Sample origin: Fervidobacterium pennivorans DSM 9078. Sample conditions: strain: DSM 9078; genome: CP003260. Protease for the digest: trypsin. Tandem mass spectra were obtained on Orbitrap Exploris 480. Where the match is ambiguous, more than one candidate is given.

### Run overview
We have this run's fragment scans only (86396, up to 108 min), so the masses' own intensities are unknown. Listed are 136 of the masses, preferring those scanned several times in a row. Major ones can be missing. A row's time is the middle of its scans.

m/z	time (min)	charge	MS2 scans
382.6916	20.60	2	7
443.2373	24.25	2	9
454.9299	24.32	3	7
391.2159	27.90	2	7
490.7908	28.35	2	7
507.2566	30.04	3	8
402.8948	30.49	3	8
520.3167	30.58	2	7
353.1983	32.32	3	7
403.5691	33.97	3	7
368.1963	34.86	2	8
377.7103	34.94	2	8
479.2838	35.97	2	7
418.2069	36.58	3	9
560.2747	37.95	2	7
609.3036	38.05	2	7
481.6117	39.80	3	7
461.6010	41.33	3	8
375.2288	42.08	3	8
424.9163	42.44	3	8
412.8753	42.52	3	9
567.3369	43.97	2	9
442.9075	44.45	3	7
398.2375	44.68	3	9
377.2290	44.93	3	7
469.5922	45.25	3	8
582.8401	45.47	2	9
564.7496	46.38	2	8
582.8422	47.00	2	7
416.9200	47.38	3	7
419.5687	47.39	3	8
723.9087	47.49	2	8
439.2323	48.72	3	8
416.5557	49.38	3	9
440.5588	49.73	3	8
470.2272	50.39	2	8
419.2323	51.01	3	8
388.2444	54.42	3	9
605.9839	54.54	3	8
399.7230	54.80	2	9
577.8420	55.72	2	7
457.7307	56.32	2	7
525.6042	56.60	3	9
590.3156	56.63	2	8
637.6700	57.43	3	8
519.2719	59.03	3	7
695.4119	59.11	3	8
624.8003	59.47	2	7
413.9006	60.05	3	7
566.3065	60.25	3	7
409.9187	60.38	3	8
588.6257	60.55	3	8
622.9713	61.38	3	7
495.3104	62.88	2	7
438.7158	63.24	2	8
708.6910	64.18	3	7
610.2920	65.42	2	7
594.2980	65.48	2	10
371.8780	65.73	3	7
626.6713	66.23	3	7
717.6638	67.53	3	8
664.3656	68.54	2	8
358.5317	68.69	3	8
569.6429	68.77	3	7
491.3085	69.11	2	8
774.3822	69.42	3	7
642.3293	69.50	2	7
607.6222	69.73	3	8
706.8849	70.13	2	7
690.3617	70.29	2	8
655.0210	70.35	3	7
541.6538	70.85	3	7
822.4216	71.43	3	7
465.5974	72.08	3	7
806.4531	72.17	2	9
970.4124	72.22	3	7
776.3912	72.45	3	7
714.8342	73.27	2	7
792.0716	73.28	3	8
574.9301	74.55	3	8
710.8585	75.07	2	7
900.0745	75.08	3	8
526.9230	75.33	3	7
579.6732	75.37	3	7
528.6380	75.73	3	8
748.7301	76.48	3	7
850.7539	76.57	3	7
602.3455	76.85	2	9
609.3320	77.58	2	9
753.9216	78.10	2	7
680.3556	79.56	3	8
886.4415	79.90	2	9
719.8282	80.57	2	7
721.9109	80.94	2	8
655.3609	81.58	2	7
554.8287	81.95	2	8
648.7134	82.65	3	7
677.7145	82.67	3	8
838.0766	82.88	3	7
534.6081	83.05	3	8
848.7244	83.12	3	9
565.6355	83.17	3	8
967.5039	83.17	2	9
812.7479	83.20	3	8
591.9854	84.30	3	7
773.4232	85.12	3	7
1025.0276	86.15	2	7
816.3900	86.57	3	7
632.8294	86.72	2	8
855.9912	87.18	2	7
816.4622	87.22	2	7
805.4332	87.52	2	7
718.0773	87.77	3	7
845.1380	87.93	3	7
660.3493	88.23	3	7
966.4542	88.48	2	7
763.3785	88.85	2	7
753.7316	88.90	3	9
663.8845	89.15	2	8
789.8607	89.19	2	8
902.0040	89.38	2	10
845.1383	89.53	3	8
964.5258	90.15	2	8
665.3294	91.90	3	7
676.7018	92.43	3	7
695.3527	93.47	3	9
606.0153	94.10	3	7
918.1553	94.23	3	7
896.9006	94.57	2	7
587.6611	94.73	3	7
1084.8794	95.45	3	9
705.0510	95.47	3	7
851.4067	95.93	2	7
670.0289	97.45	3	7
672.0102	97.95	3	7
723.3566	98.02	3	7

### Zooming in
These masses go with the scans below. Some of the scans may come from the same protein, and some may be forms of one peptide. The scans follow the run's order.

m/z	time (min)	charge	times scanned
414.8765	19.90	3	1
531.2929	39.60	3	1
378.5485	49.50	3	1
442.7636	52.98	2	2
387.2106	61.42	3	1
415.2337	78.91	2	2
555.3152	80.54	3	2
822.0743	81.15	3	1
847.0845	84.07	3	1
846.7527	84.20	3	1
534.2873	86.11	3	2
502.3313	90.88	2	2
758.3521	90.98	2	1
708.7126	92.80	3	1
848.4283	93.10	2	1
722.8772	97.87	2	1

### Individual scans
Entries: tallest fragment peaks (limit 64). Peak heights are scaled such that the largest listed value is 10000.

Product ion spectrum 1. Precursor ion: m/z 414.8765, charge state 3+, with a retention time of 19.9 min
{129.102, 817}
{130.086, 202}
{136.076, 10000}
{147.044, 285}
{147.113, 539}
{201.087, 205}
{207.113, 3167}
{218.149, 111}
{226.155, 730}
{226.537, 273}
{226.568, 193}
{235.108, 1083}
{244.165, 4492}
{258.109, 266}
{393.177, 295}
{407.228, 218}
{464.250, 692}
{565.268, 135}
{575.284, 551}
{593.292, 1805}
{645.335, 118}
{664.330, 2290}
Candidates, best first:
#1 IGVTC(cam)HEEVAK | 90%
Source protein: DNA polymerase III, delta subunit (Ferpe_0235, H9UA41)
Interpreted peaks:
mz,ion
147.113,y1
218.149,y2
565.268,y10 2+
129.102,y1-H2O
130.086,y1-NH3
Probable co-eluting peptide: YAEGYPK [z=2] - b2 235.108, y2 244.165, y3 407.228, y4 464.250, y5 593.292, y6 664.330

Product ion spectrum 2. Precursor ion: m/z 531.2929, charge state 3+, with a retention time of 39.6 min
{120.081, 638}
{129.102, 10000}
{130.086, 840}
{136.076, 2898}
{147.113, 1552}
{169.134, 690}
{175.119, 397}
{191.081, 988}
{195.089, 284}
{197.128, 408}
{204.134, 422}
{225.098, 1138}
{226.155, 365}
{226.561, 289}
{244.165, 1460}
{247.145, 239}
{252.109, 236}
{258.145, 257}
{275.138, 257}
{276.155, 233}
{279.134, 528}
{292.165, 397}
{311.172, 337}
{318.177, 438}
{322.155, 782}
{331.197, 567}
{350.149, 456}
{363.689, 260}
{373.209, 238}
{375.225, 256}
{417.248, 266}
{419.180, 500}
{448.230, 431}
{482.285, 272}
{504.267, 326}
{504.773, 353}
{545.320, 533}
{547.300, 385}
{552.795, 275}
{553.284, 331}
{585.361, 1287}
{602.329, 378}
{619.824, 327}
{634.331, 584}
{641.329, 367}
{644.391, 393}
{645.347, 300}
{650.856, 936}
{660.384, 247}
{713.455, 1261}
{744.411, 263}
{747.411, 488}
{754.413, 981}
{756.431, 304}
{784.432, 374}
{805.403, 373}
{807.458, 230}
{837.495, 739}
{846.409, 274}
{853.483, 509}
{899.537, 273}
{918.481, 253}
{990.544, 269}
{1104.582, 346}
Candidates, best first:
#1 YKPVNHVLFYSPK | 99%
Source protein: DNA polymerase III, delta subunit (Ferpe_0235, H9UA41)
Interpreted peaks:
mz,ion
147.113,y1
244.165,y2
331.197,y3
641.329,y5
754.413,y6
853.483,y7
990.544,y8
1104.582,y9
552.795,y9 2+
650.856,y11 2+
292.165,b2
602.329,b5
129.102,y1-H2O
130.086,y1-NH3
226.155,y2-H2O
275.138,b2-NH3
311.172,int(PVN)
448.230,int(PVNH)
547.300,int(PVNHV)
660.384,int(PVNHVL)
120.081,imm. F
136.076,imm. Y

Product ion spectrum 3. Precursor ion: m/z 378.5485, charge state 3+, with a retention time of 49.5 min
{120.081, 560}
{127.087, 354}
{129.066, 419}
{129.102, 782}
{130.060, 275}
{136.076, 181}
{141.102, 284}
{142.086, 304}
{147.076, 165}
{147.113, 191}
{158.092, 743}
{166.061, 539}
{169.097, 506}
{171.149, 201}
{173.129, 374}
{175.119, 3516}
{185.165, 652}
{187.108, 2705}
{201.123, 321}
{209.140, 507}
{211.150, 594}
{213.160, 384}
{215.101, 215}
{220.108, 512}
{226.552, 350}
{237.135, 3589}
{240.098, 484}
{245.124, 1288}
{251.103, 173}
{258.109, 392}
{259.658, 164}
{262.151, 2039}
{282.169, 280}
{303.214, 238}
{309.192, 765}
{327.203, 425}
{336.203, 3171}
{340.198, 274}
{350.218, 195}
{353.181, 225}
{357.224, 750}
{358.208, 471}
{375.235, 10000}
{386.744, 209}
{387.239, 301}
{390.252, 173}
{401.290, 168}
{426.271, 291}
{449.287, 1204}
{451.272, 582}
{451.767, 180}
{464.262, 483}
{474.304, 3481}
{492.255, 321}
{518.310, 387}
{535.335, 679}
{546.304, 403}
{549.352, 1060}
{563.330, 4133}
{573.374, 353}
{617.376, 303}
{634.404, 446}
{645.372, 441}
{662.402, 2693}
Candidates, best first: not identified

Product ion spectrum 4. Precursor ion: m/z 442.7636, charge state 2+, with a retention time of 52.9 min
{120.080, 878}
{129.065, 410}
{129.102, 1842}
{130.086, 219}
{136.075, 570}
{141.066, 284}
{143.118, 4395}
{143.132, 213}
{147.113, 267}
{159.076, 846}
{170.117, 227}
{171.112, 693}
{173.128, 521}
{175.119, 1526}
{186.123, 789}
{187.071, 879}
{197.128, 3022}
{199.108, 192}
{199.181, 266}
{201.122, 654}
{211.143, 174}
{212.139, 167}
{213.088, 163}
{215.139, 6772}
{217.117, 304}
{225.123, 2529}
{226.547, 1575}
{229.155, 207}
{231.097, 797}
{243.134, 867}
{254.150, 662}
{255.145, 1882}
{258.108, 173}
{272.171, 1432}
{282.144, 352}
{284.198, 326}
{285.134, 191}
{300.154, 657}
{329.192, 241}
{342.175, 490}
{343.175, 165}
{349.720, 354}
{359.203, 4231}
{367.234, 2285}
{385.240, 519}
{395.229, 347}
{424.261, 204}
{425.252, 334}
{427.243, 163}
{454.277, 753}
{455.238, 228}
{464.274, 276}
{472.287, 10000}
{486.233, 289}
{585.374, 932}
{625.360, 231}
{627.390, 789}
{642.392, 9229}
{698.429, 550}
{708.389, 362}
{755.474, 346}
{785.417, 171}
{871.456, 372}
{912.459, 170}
Candidates, best first:
#1 ELGILSPR | 99%
Source protein: DNA polymerase III, delta subunit (Ferpe_0235, H9UA41)
Interpreted peaks:
mz,ion
175.119,y1
272.171,y2
359.203,y3
472.287,y4
585.374,y5
642.392,y6
755.474,y7
243.134,b2
300.154,b3
255.145,y2-NH3
342.175,y3-NH3
454.277,y4-H2O
625.360,y6-NH3
225.123,b2-H2O
282.144,b3-H2O
395.229,b4-H2O
215.139,a2
143.118,int(LG-CO)
171.112,int(LG)
173.128,int(LS-CO)
201.122,int(LS)
284.198,int(LGI)

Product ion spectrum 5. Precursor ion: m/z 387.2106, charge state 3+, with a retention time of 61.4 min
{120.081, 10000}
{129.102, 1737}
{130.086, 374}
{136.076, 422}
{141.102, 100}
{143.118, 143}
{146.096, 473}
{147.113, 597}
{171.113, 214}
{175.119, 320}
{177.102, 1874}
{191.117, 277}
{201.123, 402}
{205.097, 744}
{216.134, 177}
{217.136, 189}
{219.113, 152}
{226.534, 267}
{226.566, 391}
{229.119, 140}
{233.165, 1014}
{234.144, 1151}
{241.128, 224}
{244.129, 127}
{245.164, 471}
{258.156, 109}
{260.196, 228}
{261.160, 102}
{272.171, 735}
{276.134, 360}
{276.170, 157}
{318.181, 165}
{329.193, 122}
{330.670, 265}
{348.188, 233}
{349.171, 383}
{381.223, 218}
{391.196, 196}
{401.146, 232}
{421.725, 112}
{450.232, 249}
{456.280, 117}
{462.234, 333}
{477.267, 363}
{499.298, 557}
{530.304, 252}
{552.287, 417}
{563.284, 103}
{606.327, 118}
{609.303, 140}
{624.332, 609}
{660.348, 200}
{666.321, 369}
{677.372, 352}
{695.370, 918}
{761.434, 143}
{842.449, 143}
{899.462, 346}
Candidates, best first:
#1 FLGFAFKDSK | 99%
Source protein: DNA polymerase III, delta subunit (Ferpe_0235, H9UA41)
Interpreted peaks:
mz,ion
147.113,y1
234.144,y2
349.171,y3
477.267,y4
624.332,y5
695.370,y6
348.188,y6 2+
842.449,y7
421.725,y7 2+
899.462,y8
450.232,y8 2+
261.160,b2
318.181,b3
129.102,y1-H2O
130.086,y1-NH3
216.134,y2-H2O
606.327,y5-H2O
677.372,y6-H2O
233.165,a2
143.118,int(LG-CO)
171.113,int(LG)
177.102,int(GF-CO)
191.117,int(FA-CO)
205.097,int(GF)
219.113,int(FA)
244.129,int(KD)
276.134,int(GFA)
276.170,int(FK)
391.196,int(FKD)
462.234,int(AFKD)
120.081,imm. F

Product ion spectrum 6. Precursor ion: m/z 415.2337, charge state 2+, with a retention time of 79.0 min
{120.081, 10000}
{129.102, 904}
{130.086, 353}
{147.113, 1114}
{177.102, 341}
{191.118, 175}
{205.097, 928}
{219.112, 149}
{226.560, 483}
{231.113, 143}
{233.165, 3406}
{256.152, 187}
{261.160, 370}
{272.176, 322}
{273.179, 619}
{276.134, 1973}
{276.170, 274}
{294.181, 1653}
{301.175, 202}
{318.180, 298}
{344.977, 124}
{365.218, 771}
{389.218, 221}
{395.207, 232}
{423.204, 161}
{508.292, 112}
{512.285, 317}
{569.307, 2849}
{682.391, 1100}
Compared with scan 5, the neutral mass is about 330.16 Da lighter. Recurring here: scan 5's b2, b3 and y1. Shifted by that mass: scan 5's y5 to 294.181 (y2 here), y6 to 365.218 (y3 here), y7 to 512.285 (y4 here), y8 to 569.307 (y5 here).
Candidates, best first:
#1 FLGFAFK | 99%
Source protein: DNA polymerase III, delta subunit (Ferpe_0235, H9UA41)
Interpreted peaks:
mz,ion
147.113,y1
294.181,y2
365.218,y3
512.285,y4
569.307,y5
682.391,y6
261.160,b2
318.180,b3
129.102,y1-H2O
130.086,y1-NH3
276.170,y2-H2O
233.165,a2
177.102,int(GF-CO)
191.118,int(FA-CO)
205.097,int(GF)
219.112,int(FA)
276.134,int(GFA)
389.218,int(LGFA)
423.204,int(GFAF)
120.081,imm. F

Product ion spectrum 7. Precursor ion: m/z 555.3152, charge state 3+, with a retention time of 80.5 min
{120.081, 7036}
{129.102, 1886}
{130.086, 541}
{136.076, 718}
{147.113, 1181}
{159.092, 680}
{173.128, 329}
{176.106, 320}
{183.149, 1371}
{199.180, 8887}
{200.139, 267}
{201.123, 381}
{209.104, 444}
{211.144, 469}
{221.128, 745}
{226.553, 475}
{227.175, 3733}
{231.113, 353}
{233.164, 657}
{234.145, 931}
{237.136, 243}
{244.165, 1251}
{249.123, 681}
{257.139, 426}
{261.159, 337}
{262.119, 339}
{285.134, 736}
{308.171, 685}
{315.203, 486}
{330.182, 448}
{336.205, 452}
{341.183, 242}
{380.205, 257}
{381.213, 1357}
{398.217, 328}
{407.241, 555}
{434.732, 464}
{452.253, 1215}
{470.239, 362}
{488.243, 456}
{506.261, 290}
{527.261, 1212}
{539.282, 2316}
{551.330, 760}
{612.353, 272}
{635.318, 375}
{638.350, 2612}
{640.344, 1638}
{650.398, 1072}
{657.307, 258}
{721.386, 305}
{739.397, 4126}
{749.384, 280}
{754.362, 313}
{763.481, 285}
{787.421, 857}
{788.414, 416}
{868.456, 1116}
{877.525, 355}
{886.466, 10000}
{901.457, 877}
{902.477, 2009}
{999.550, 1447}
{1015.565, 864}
Candidates, best first:
#1 HFIELFNIVVHAPK | 99%
Source protein: DNA polymerase III, delta subunit (Ferpe_0235, H9UA41)
Interpreted peaks:
mz,ion
147.113,y1
244.165,y2
315.203,y3
551.330,y5
650.398,y6
763.481,y7
877.525,y8
285.134,b2
398.217,b3
527.261,b4
640.344,b5
787.421,b6
901.457,b7
129.102,y1-H2O
130.086,y1-NH3
380.205,b3-H2O
257.139,a2
612.353,a5
308.171,int(VHA)
336.205,int(VVH)
407.241,int(VVHA)
120.081,imm. F

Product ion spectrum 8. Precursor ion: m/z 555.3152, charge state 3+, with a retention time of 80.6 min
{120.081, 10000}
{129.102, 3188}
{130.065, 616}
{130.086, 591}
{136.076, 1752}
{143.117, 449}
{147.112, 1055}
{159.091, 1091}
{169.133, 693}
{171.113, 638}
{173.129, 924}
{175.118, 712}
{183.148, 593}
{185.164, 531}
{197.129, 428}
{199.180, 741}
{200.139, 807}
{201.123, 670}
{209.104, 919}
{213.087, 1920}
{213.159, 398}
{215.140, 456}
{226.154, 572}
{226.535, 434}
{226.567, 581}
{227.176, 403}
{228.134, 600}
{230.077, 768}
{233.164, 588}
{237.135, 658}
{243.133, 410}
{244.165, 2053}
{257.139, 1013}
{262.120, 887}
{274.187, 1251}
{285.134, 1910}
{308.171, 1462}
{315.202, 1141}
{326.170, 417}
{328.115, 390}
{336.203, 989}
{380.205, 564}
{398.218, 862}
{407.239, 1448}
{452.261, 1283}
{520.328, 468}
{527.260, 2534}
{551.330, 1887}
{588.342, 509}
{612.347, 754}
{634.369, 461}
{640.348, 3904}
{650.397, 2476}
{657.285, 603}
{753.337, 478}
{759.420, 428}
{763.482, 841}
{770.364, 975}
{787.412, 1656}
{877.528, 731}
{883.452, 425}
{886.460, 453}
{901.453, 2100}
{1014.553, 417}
Same precursor as scan 7 and at about the same time. Shared peaks include that scan's b7, y1, y2, y3, y5, y6, y7 and y8.
Candidates, best first:
#1 HFIELFNIVVHAPK | 99%
Source protein: DNA polymerase III, delta subunit (Ferpe_0235, H9UA41)
Interpreted peaks:
mz,ion
147.112,y1
244.165,y2
315.202,y3
452.261,y4
551.330,y5
650.397,y6
763.482,y7
877.528,y8
285.134,b2
398.218,b3
527.260,b4
640.348,b5
787.412,b6
901.453,b7
759.420,b13 2+
129.102,y1-H2O
130.086,y1-NH3
226.154,y2-H2O
380.205,b3-H2O
883.452,b7-H2O
257.139,a2
612.347,a5
185.164,int(IV-CO)
200.139,int(NI-CO)
209.104,int(HA)
213.159,int(IV)
215.140,int(IE-CO)
228.134,int(NI)
237.135,int(VH)
243.133,int(IE)
262.120,int(FN)
308.171,int(VHA)
336.203,int(VVH)
407.239,int(VVHA)
120.081,imm. F

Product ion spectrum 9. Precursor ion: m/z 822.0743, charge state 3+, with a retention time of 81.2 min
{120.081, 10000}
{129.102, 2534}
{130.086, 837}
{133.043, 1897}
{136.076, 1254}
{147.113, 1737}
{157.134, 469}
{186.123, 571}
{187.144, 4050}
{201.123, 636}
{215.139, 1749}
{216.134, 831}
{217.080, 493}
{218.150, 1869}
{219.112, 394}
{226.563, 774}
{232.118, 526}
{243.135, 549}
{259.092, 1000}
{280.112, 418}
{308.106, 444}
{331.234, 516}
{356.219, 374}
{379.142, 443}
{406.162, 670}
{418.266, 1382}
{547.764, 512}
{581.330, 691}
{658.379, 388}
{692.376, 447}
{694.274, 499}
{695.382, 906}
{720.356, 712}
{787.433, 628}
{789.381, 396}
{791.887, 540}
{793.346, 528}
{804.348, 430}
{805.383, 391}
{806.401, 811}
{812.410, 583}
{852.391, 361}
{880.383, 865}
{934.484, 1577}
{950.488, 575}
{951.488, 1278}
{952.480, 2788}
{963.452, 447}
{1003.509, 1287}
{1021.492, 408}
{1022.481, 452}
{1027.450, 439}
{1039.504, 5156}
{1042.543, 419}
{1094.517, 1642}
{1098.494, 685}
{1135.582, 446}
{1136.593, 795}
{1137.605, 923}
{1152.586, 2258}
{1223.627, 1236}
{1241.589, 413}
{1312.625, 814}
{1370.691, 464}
Candidates, best first:
#1 TISKLDEFC(cam)FALSEQNYSIAK | 99%
Source protein: DNA polymerase III, delta subunit (Ferpe_0235, H9UA41)
Interpreted peaks:
mz,ion
147.113,y1
218.150,y2
331.234,y3
418.266,y4
581.330,y5
952.480,y8
1039.504,y9
1152.586,y10
1223.627,y11
1370.691,y12
215.139,b2
658.379,b6
934.484,b8
1094.517,b9
547.764,b9 2+
1241.589,b10
1312.625,b11
129.102,y1-H2O
130.086,y1-NH3
201.123,y2-NH3
806.401,y7-NH3
1021.492,y9-H2O
1022.481,y9-NH3
187.144,a2
216.134,int(SK)
217.080,int(SE)
219.112,int(FA)
280.112,int(FC(cam)-CO)
308.106,int(FC(cam))
379.142,int(C(cam)FA)
120.081,imm. F
133.043,imm. C(cam)
136.076,imm. Y

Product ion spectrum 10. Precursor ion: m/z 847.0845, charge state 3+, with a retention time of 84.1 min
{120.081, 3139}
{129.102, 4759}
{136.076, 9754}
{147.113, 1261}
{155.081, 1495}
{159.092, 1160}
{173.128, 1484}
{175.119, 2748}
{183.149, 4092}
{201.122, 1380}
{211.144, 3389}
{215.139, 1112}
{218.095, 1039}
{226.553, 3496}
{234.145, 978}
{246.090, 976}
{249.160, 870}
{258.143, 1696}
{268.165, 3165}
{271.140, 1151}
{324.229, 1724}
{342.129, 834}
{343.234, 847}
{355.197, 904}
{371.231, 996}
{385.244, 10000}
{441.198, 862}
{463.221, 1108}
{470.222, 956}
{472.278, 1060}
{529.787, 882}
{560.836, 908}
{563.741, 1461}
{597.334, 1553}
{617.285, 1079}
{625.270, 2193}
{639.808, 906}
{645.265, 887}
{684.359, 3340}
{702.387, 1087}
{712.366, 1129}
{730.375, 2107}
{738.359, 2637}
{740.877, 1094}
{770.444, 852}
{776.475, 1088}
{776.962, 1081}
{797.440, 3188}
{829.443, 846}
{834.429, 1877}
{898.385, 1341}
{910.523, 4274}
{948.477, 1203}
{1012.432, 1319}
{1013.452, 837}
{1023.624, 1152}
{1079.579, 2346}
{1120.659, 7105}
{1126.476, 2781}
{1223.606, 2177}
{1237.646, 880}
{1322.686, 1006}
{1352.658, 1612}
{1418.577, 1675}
Candidates, best first:
#1 NMLHEIC(cam)NNYEPIIISYTVSK via the M+1 peak | 99%
Source protein: DNA polymerase III, delta subunit (Ferpe_0235, H9UA41)
Interpreted peaks:
mz,ion
147.113,y1
234.145,y2
684.359,y6
797.440,y7
910.523,y8
1120.659,y10
560.836,y10 2+
246.090,b2
625.270,b5
738.359,b6
898.385,b7
1012.432,b8
1126.476,b9
563.741,b9 2+
1418.577,b11
129.102,y1-H2O
948.477,y16-H2O 2+
218.095,a2
324.229,int(PII)
136.076,imm. Y

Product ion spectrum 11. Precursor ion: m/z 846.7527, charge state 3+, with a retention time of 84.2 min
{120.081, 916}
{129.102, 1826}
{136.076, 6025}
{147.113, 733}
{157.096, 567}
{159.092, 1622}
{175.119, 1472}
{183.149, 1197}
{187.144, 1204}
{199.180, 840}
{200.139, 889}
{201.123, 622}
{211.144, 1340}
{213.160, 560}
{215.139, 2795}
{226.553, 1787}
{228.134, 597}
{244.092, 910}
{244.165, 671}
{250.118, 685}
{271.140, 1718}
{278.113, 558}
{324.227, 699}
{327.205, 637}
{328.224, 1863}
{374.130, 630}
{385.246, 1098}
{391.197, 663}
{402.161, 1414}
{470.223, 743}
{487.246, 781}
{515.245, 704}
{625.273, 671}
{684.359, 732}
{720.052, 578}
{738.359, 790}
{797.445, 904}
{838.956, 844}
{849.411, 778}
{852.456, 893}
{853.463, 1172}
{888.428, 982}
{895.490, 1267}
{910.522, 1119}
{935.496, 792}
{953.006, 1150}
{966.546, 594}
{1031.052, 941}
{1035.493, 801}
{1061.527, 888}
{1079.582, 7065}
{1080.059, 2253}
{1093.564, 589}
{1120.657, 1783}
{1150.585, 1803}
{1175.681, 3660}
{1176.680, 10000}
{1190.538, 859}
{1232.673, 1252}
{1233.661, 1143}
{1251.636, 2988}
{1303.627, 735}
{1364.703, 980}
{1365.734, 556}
Candidates, best first:
#1 NMLHEIC(cam)NNYEPIIISYTVSK | 90%
Source protein: DNA polymerase III, delta subunit (Ferpe_0235, H9UA41)
Interpreted peaks:
mz,ion
147.113,y1
684.359,y6
797.445,y7
910.522,y8
1120.657,y10
625.273,b5
738.359,b6
129.102,y1-H2O
1232.673,y11-NH3
136.076,imm. Y

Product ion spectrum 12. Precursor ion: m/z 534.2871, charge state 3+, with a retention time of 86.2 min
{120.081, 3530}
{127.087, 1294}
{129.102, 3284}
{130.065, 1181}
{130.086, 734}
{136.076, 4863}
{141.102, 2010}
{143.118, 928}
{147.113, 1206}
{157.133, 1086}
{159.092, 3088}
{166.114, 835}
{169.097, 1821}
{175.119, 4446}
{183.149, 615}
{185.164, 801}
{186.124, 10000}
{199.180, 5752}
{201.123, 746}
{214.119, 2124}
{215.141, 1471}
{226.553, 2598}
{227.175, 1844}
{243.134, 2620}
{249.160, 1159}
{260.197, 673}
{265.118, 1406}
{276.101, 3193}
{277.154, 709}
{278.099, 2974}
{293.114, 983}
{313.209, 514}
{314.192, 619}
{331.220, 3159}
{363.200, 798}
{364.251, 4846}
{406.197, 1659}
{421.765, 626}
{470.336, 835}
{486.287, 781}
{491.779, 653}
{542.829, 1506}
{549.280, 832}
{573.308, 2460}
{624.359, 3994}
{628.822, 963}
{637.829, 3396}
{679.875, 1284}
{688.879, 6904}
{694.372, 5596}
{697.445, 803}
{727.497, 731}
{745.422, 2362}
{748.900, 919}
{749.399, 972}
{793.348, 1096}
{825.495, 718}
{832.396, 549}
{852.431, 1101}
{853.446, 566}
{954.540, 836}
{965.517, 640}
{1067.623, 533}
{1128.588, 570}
Candidates, best first:
#1 NVIEYLYFIDRR | 99%
Source protein: DNA polymerase III, delta subunit (Ferpe_0235, H9UA41)
Interpreted peaks:
mz,ion
175.119,y1
331.220,y2
166.114,y2 2+
491.779,y7 2+
573.308,y8 2+
637.829,y9 2+
694.372,y10 2+
214.119,b2
313.209,y2-H2O
314.192,y2-NH3
852.431,y6-NH3
965.517,y7-NH3
1128.588,y8-NH3
628.822,y9-H2O 2+
186.124,a2
406.197,int(IEY)
120.081,imm. F
136.076,imm. Y

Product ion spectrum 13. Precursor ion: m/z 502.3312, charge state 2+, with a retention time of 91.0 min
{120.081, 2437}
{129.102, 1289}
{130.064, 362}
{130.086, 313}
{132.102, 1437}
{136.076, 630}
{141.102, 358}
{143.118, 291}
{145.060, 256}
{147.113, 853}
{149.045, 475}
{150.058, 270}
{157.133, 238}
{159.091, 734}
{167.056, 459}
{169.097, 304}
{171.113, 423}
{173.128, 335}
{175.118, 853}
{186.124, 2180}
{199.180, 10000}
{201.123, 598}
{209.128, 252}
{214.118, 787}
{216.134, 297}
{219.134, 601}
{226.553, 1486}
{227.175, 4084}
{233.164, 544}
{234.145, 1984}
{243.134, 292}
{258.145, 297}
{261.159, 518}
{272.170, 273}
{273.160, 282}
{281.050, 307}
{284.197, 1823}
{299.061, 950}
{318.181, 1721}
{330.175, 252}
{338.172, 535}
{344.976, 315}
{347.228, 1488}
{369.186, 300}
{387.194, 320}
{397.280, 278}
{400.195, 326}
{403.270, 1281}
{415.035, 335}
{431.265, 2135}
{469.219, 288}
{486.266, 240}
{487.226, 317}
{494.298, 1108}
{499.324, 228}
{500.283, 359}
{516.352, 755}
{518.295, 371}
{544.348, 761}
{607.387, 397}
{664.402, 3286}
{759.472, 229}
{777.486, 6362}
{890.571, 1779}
Candidates, best first:
#1 ILLGLFISK | 99%
Source protein: DNA polymerase III, delta subunit (Ferpe_0235, H9UA41)
Interpreted peaks:
mz,ion
147.113,y1
234.145,y2
347.228,y3
494.298,y4
607.387,y5
664.402,y6
777.486,y7
890.571,y8
227.175,b2
397.280,b4
129.102,y1-H2O
130.086,y1-NH3
216.134,y2-H2O
759.472,y7-H2O
199.180,a2
143.118,int(LG-CO)
171.113,int(LG)
173.128,int(IS-CO)
201.123,int(IS)
233.164,int(LF-CO)
261.159,int(LF)
284.197,int(LLG)
318.181,int(GLF)
431.265,int(LGLF)
120.081,imm. F

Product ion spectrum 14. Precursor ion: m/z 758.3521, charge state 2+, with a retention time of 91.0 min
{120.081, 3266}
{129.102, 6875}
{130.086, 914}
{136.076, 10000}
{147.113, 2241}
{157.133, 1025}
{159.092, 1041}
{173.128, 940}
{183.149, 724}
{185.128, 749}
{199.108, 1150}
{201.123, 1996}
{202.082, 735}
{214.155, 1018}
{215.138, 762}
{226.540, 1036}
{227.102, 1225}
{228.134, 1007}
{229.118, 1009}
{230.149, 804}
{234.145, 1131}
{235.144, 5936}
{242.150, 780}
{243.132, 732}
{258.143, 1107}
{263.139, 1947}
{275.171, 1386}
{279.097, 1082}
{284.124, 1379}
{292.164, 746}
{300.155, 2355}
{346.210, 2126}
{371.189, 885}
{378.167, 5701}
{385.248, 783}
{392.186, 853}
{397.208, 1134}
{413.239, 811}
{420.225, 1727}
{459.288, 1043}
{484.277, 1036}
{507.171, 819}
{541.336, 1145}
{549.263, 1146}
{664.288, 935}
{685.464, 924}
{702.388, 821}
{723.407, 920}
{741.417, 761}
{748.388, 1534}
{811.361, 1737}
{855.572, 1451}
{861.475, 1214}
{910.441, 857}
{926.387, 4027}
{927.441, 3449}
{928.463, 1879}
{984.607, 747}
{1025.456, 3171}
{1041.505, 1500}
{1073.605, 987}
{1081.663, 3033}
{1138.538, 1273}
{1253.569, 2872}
Candidates, best first:
#1 VYDLVDFDEWSK | 99%
Source protein: DNA polymerase III, delta subunit (Ferpe_0235, H9UA41)
Interpreted peaks:
mz,ion
147.113,y1
234.145,y2
420.225,y3
549.263,y4
664.288,y5
811.361,y6
926.387,y7
1025.456,y8
1138.538,y9
1253.569,y10
263.139,b2
378.167,b3
129.102,y1-H2O
130.086,y1-NH3
235.144,a2
201.123,int(DL-CO)
229.118,int(DL)
279.097,int(YD)
507.171,int(DFDE)
120.081,imm. F
136.076,imm. Y
159.092,imm. W
Probable co-eluting peptide: TKLEEFINSQPEGIVQVLVK [z=3] - b2 230.149, y6 685.464, b6 748.388, y8 855.572, b7 861.475, y9 984.607, y10 1081.663

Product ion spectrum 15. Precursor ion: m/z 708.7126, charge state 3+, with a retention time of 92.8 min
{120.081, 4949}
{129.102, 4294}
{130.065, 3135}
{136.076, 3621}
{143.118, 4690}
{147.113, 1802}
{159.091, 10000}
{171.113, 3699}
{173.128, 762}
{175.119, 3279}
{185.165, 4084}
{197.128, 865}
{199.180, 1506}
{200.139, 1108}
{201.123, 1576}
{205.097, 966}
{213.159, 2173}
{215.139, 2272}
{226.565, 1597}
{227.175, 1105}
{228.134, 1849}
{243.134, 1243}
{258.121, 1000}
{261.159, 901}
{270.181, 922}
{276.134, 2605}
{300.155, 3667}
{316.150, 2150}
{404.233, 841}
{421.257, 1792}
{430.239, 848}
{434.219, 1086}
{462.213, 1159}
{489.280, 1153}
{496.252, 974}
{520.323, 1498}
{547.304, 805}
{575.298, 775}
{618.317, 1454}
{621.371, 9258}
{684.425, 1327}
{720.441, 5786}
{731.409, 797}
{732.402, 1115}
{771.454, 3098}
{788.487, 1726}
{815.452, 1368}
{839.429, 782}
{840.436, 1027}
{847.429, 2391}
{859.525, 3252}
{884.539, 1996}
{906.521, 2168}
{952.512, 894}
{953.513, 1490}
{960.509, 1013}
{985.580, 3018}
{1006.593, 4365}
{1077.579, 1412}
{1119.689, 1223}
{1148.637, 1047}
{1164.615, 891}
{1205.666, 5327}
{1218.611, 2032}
Candidates, best first:
#1 KQFQSLDLSGNWVTVFVR | 99%
Source protein: DNA polymerase III, delta subunit (Ferpe_0235, H9UA41)
Interpreted peaks:
mz,ion
175.119,y1
421.257,y3
520.323,y4
621.371,y5
720.441,y6
906.521,y7
1077.579,y9
1164.615,y10
404.233,b3
732.402,b6
847.429,b7
960.509,b8
1218.611,b11
120.081,b2-H2O 2+
316.150,int(SLD)
159.091,imm. W
Probable co-eluting peptide: IVGYTISPLLWR [z=2] - b2 213.159, b3 270.181, y6 771.454, y7 884.539, y8 985.580, y10 1205.666

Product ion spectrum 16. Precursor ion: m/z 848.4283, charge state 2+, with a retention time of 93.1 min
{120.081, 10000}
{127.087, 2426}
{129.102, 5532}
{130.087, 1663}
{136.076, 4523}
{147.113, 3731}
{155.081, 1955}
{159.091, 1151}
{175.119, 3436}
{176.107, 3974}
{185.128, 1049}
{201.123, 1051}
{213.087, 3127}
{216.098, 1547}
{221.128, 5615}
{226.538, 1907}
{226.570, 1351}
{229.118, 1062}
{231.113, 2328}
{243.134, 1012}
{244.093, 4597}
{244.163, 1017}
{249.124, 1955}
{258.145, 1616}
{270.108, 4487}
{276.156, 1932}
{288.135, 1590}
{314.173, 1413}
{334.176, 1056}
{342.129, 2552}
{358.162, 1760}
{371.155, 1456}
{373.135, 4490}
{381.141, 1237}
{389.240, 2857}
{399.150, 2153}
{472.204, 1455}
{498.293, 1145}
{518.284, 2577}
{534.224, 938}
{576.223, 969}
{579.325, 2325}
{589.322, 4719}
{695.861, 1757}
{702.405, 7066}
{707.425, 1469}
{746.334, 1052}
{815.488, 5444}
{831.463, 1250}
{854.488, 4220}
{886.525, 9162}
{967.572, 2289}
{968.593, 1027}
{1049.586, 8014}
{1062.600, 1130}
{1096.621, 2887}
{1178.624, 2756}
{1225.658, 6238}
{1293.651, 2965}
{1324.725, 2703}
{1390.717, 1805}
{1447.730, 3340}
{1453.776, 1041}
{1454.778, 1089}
Candidates, best first:
#1 FTGPDEYAILAELEK | 99%
Source protein: DNA polymerase III, delta subunit (Ferpe_0235, H9UA41)
Interpreted peaks:
mz,ion
147.113,y1
276.156,y2
389.240,y3
518.284,y4
589.322,y5
702.405,y6
815.488,y7
886.525,y8
1049.586,y9
1178.624,y10
1293.651,y11
1390.717,y12
695.861,y12 2+
1447.730,y13
249.124,b2
129.102,y1-H2O
130.087,y1-NH3
258.145,y2-H2O
231.113,b2-H2O
288.135,b3-H2O
221.128,a2
127.087,int(GP-CO)
155.081,int(GP)
185.128,int(AI)
213.087,int(PD)
243.134,int(EL)
270.108,int(GPD)
314.173,int(LAE)
342.129,int(PDE)
371.155,int(TGPD)
399.150,int(GPDE)
120.081,imm. F
136.076,imm. Y

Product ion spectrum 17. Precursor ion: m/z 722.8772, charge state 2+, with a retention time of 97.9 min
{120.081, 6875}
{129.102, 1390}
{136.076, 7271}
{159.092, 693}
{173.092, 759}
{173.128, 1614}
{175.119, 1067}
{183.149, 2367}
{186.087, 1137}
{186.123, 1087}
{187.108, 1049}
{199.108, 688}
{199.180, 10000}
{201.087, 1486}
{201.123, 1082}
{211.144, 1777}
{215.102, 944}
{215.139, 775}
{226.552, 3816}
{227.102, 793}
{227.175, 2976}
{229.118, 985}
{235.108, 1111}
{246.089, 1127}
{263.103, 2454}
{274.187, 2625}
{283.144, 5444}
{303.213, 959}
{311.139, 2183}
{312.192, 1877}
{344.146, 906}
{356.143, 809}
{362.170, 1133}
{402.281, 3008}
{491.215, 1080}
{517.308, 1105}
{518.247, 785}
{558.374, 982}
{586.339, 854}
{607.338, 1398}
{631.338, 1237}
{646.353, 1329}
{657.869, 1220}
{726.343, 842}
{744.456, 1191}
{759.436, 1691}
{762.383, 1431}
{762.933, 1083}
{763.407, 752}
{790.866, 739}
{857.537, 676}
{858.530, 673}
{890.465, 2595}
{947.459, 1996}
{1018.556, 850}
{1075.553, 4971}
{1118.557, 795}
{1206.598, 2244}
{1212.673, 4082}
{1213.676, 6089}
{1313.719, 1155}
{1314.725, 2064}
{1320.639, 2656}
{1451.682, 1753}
Candidates, best first: not identified
Some peaks fit a peptide that may have been co-isolated: YFAEEPITPEELWAALRK [z=3] - y2 303.213, b2 311.139, y5 558.374, y6 744.456, y7 857.537, y10 1212.673, y11 1313.719

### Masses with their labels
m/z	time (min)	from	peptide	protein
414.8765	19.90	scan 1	IGVTC(cam)HEEVAK	DNA polymerase III, delta subunit (H9UA41)
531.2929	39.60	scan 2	YKPVNHVLFYSPK	DNA polymerase III, delta subunit (H9UA41)
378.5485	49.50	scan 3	unlabelled	-
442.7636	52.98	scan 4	ELGILSPR	DNA polymerase III, delta subunit (H9UA41)
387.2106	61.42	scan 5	FLGFAFKDSK	DNA polymerase III, delta subunit (H9UA41)
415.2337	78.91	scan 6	FLGFAFK	DNA polymerase III, delta subunit (H9UA41)
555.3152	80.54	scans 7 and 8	HFIELFNIVVHAPK	DNA polymerase III, delta subunit (H9UA41)
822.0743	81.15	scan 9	TISKLDEFC(cam)FALSEQNYSIAK	DNA polymerase III, delta subunit (H9UA41)
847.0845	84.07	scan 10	NMLHEIC(cam)NNYEPIIISYTVSK via the M+1 peak	DNA polymerase III, delta subunit (H9UA41)
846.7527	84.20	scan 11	NMLHEIC(cam)NNYEPIIISYTVSK	DNA polymerase III, delta subunit (H9UA41)
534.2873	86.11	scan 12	NVIEYLYFIDRR	DNA polymerase III, delta subunit (H9UA41)
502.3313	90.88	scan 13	ILLGLFISK	DNA polymerase III, delta subunit (H9UA41)
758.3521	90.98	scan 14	VYDLVDFDEWSK	DNA polymerase III, delta subunit (H9UA41)
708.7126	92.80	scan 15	KQFQSLDLSGNWVTVFVR	DNA polymerase III, delta subunit (H9UA41)
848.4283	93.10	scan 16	FTGPDEYAILAELEK	DNA polymerase III, delta subunit (H9UA41)
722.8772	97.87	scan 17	unlabelled	-

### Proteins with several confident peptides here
- Scans 1, 2, 4, 5, 6, 7, 8, 9, 10, 11, 12, 13, 14, 15 and 16: 13 peptides of DNA polymerase III, delta subunit (Ferpe_0235, H9UA41). These scans cover residues 57-68, 72-89, 131-141, 146-160, 182-237, 252-259, 263-285, 289-300 and 309-317 of its 338 residues.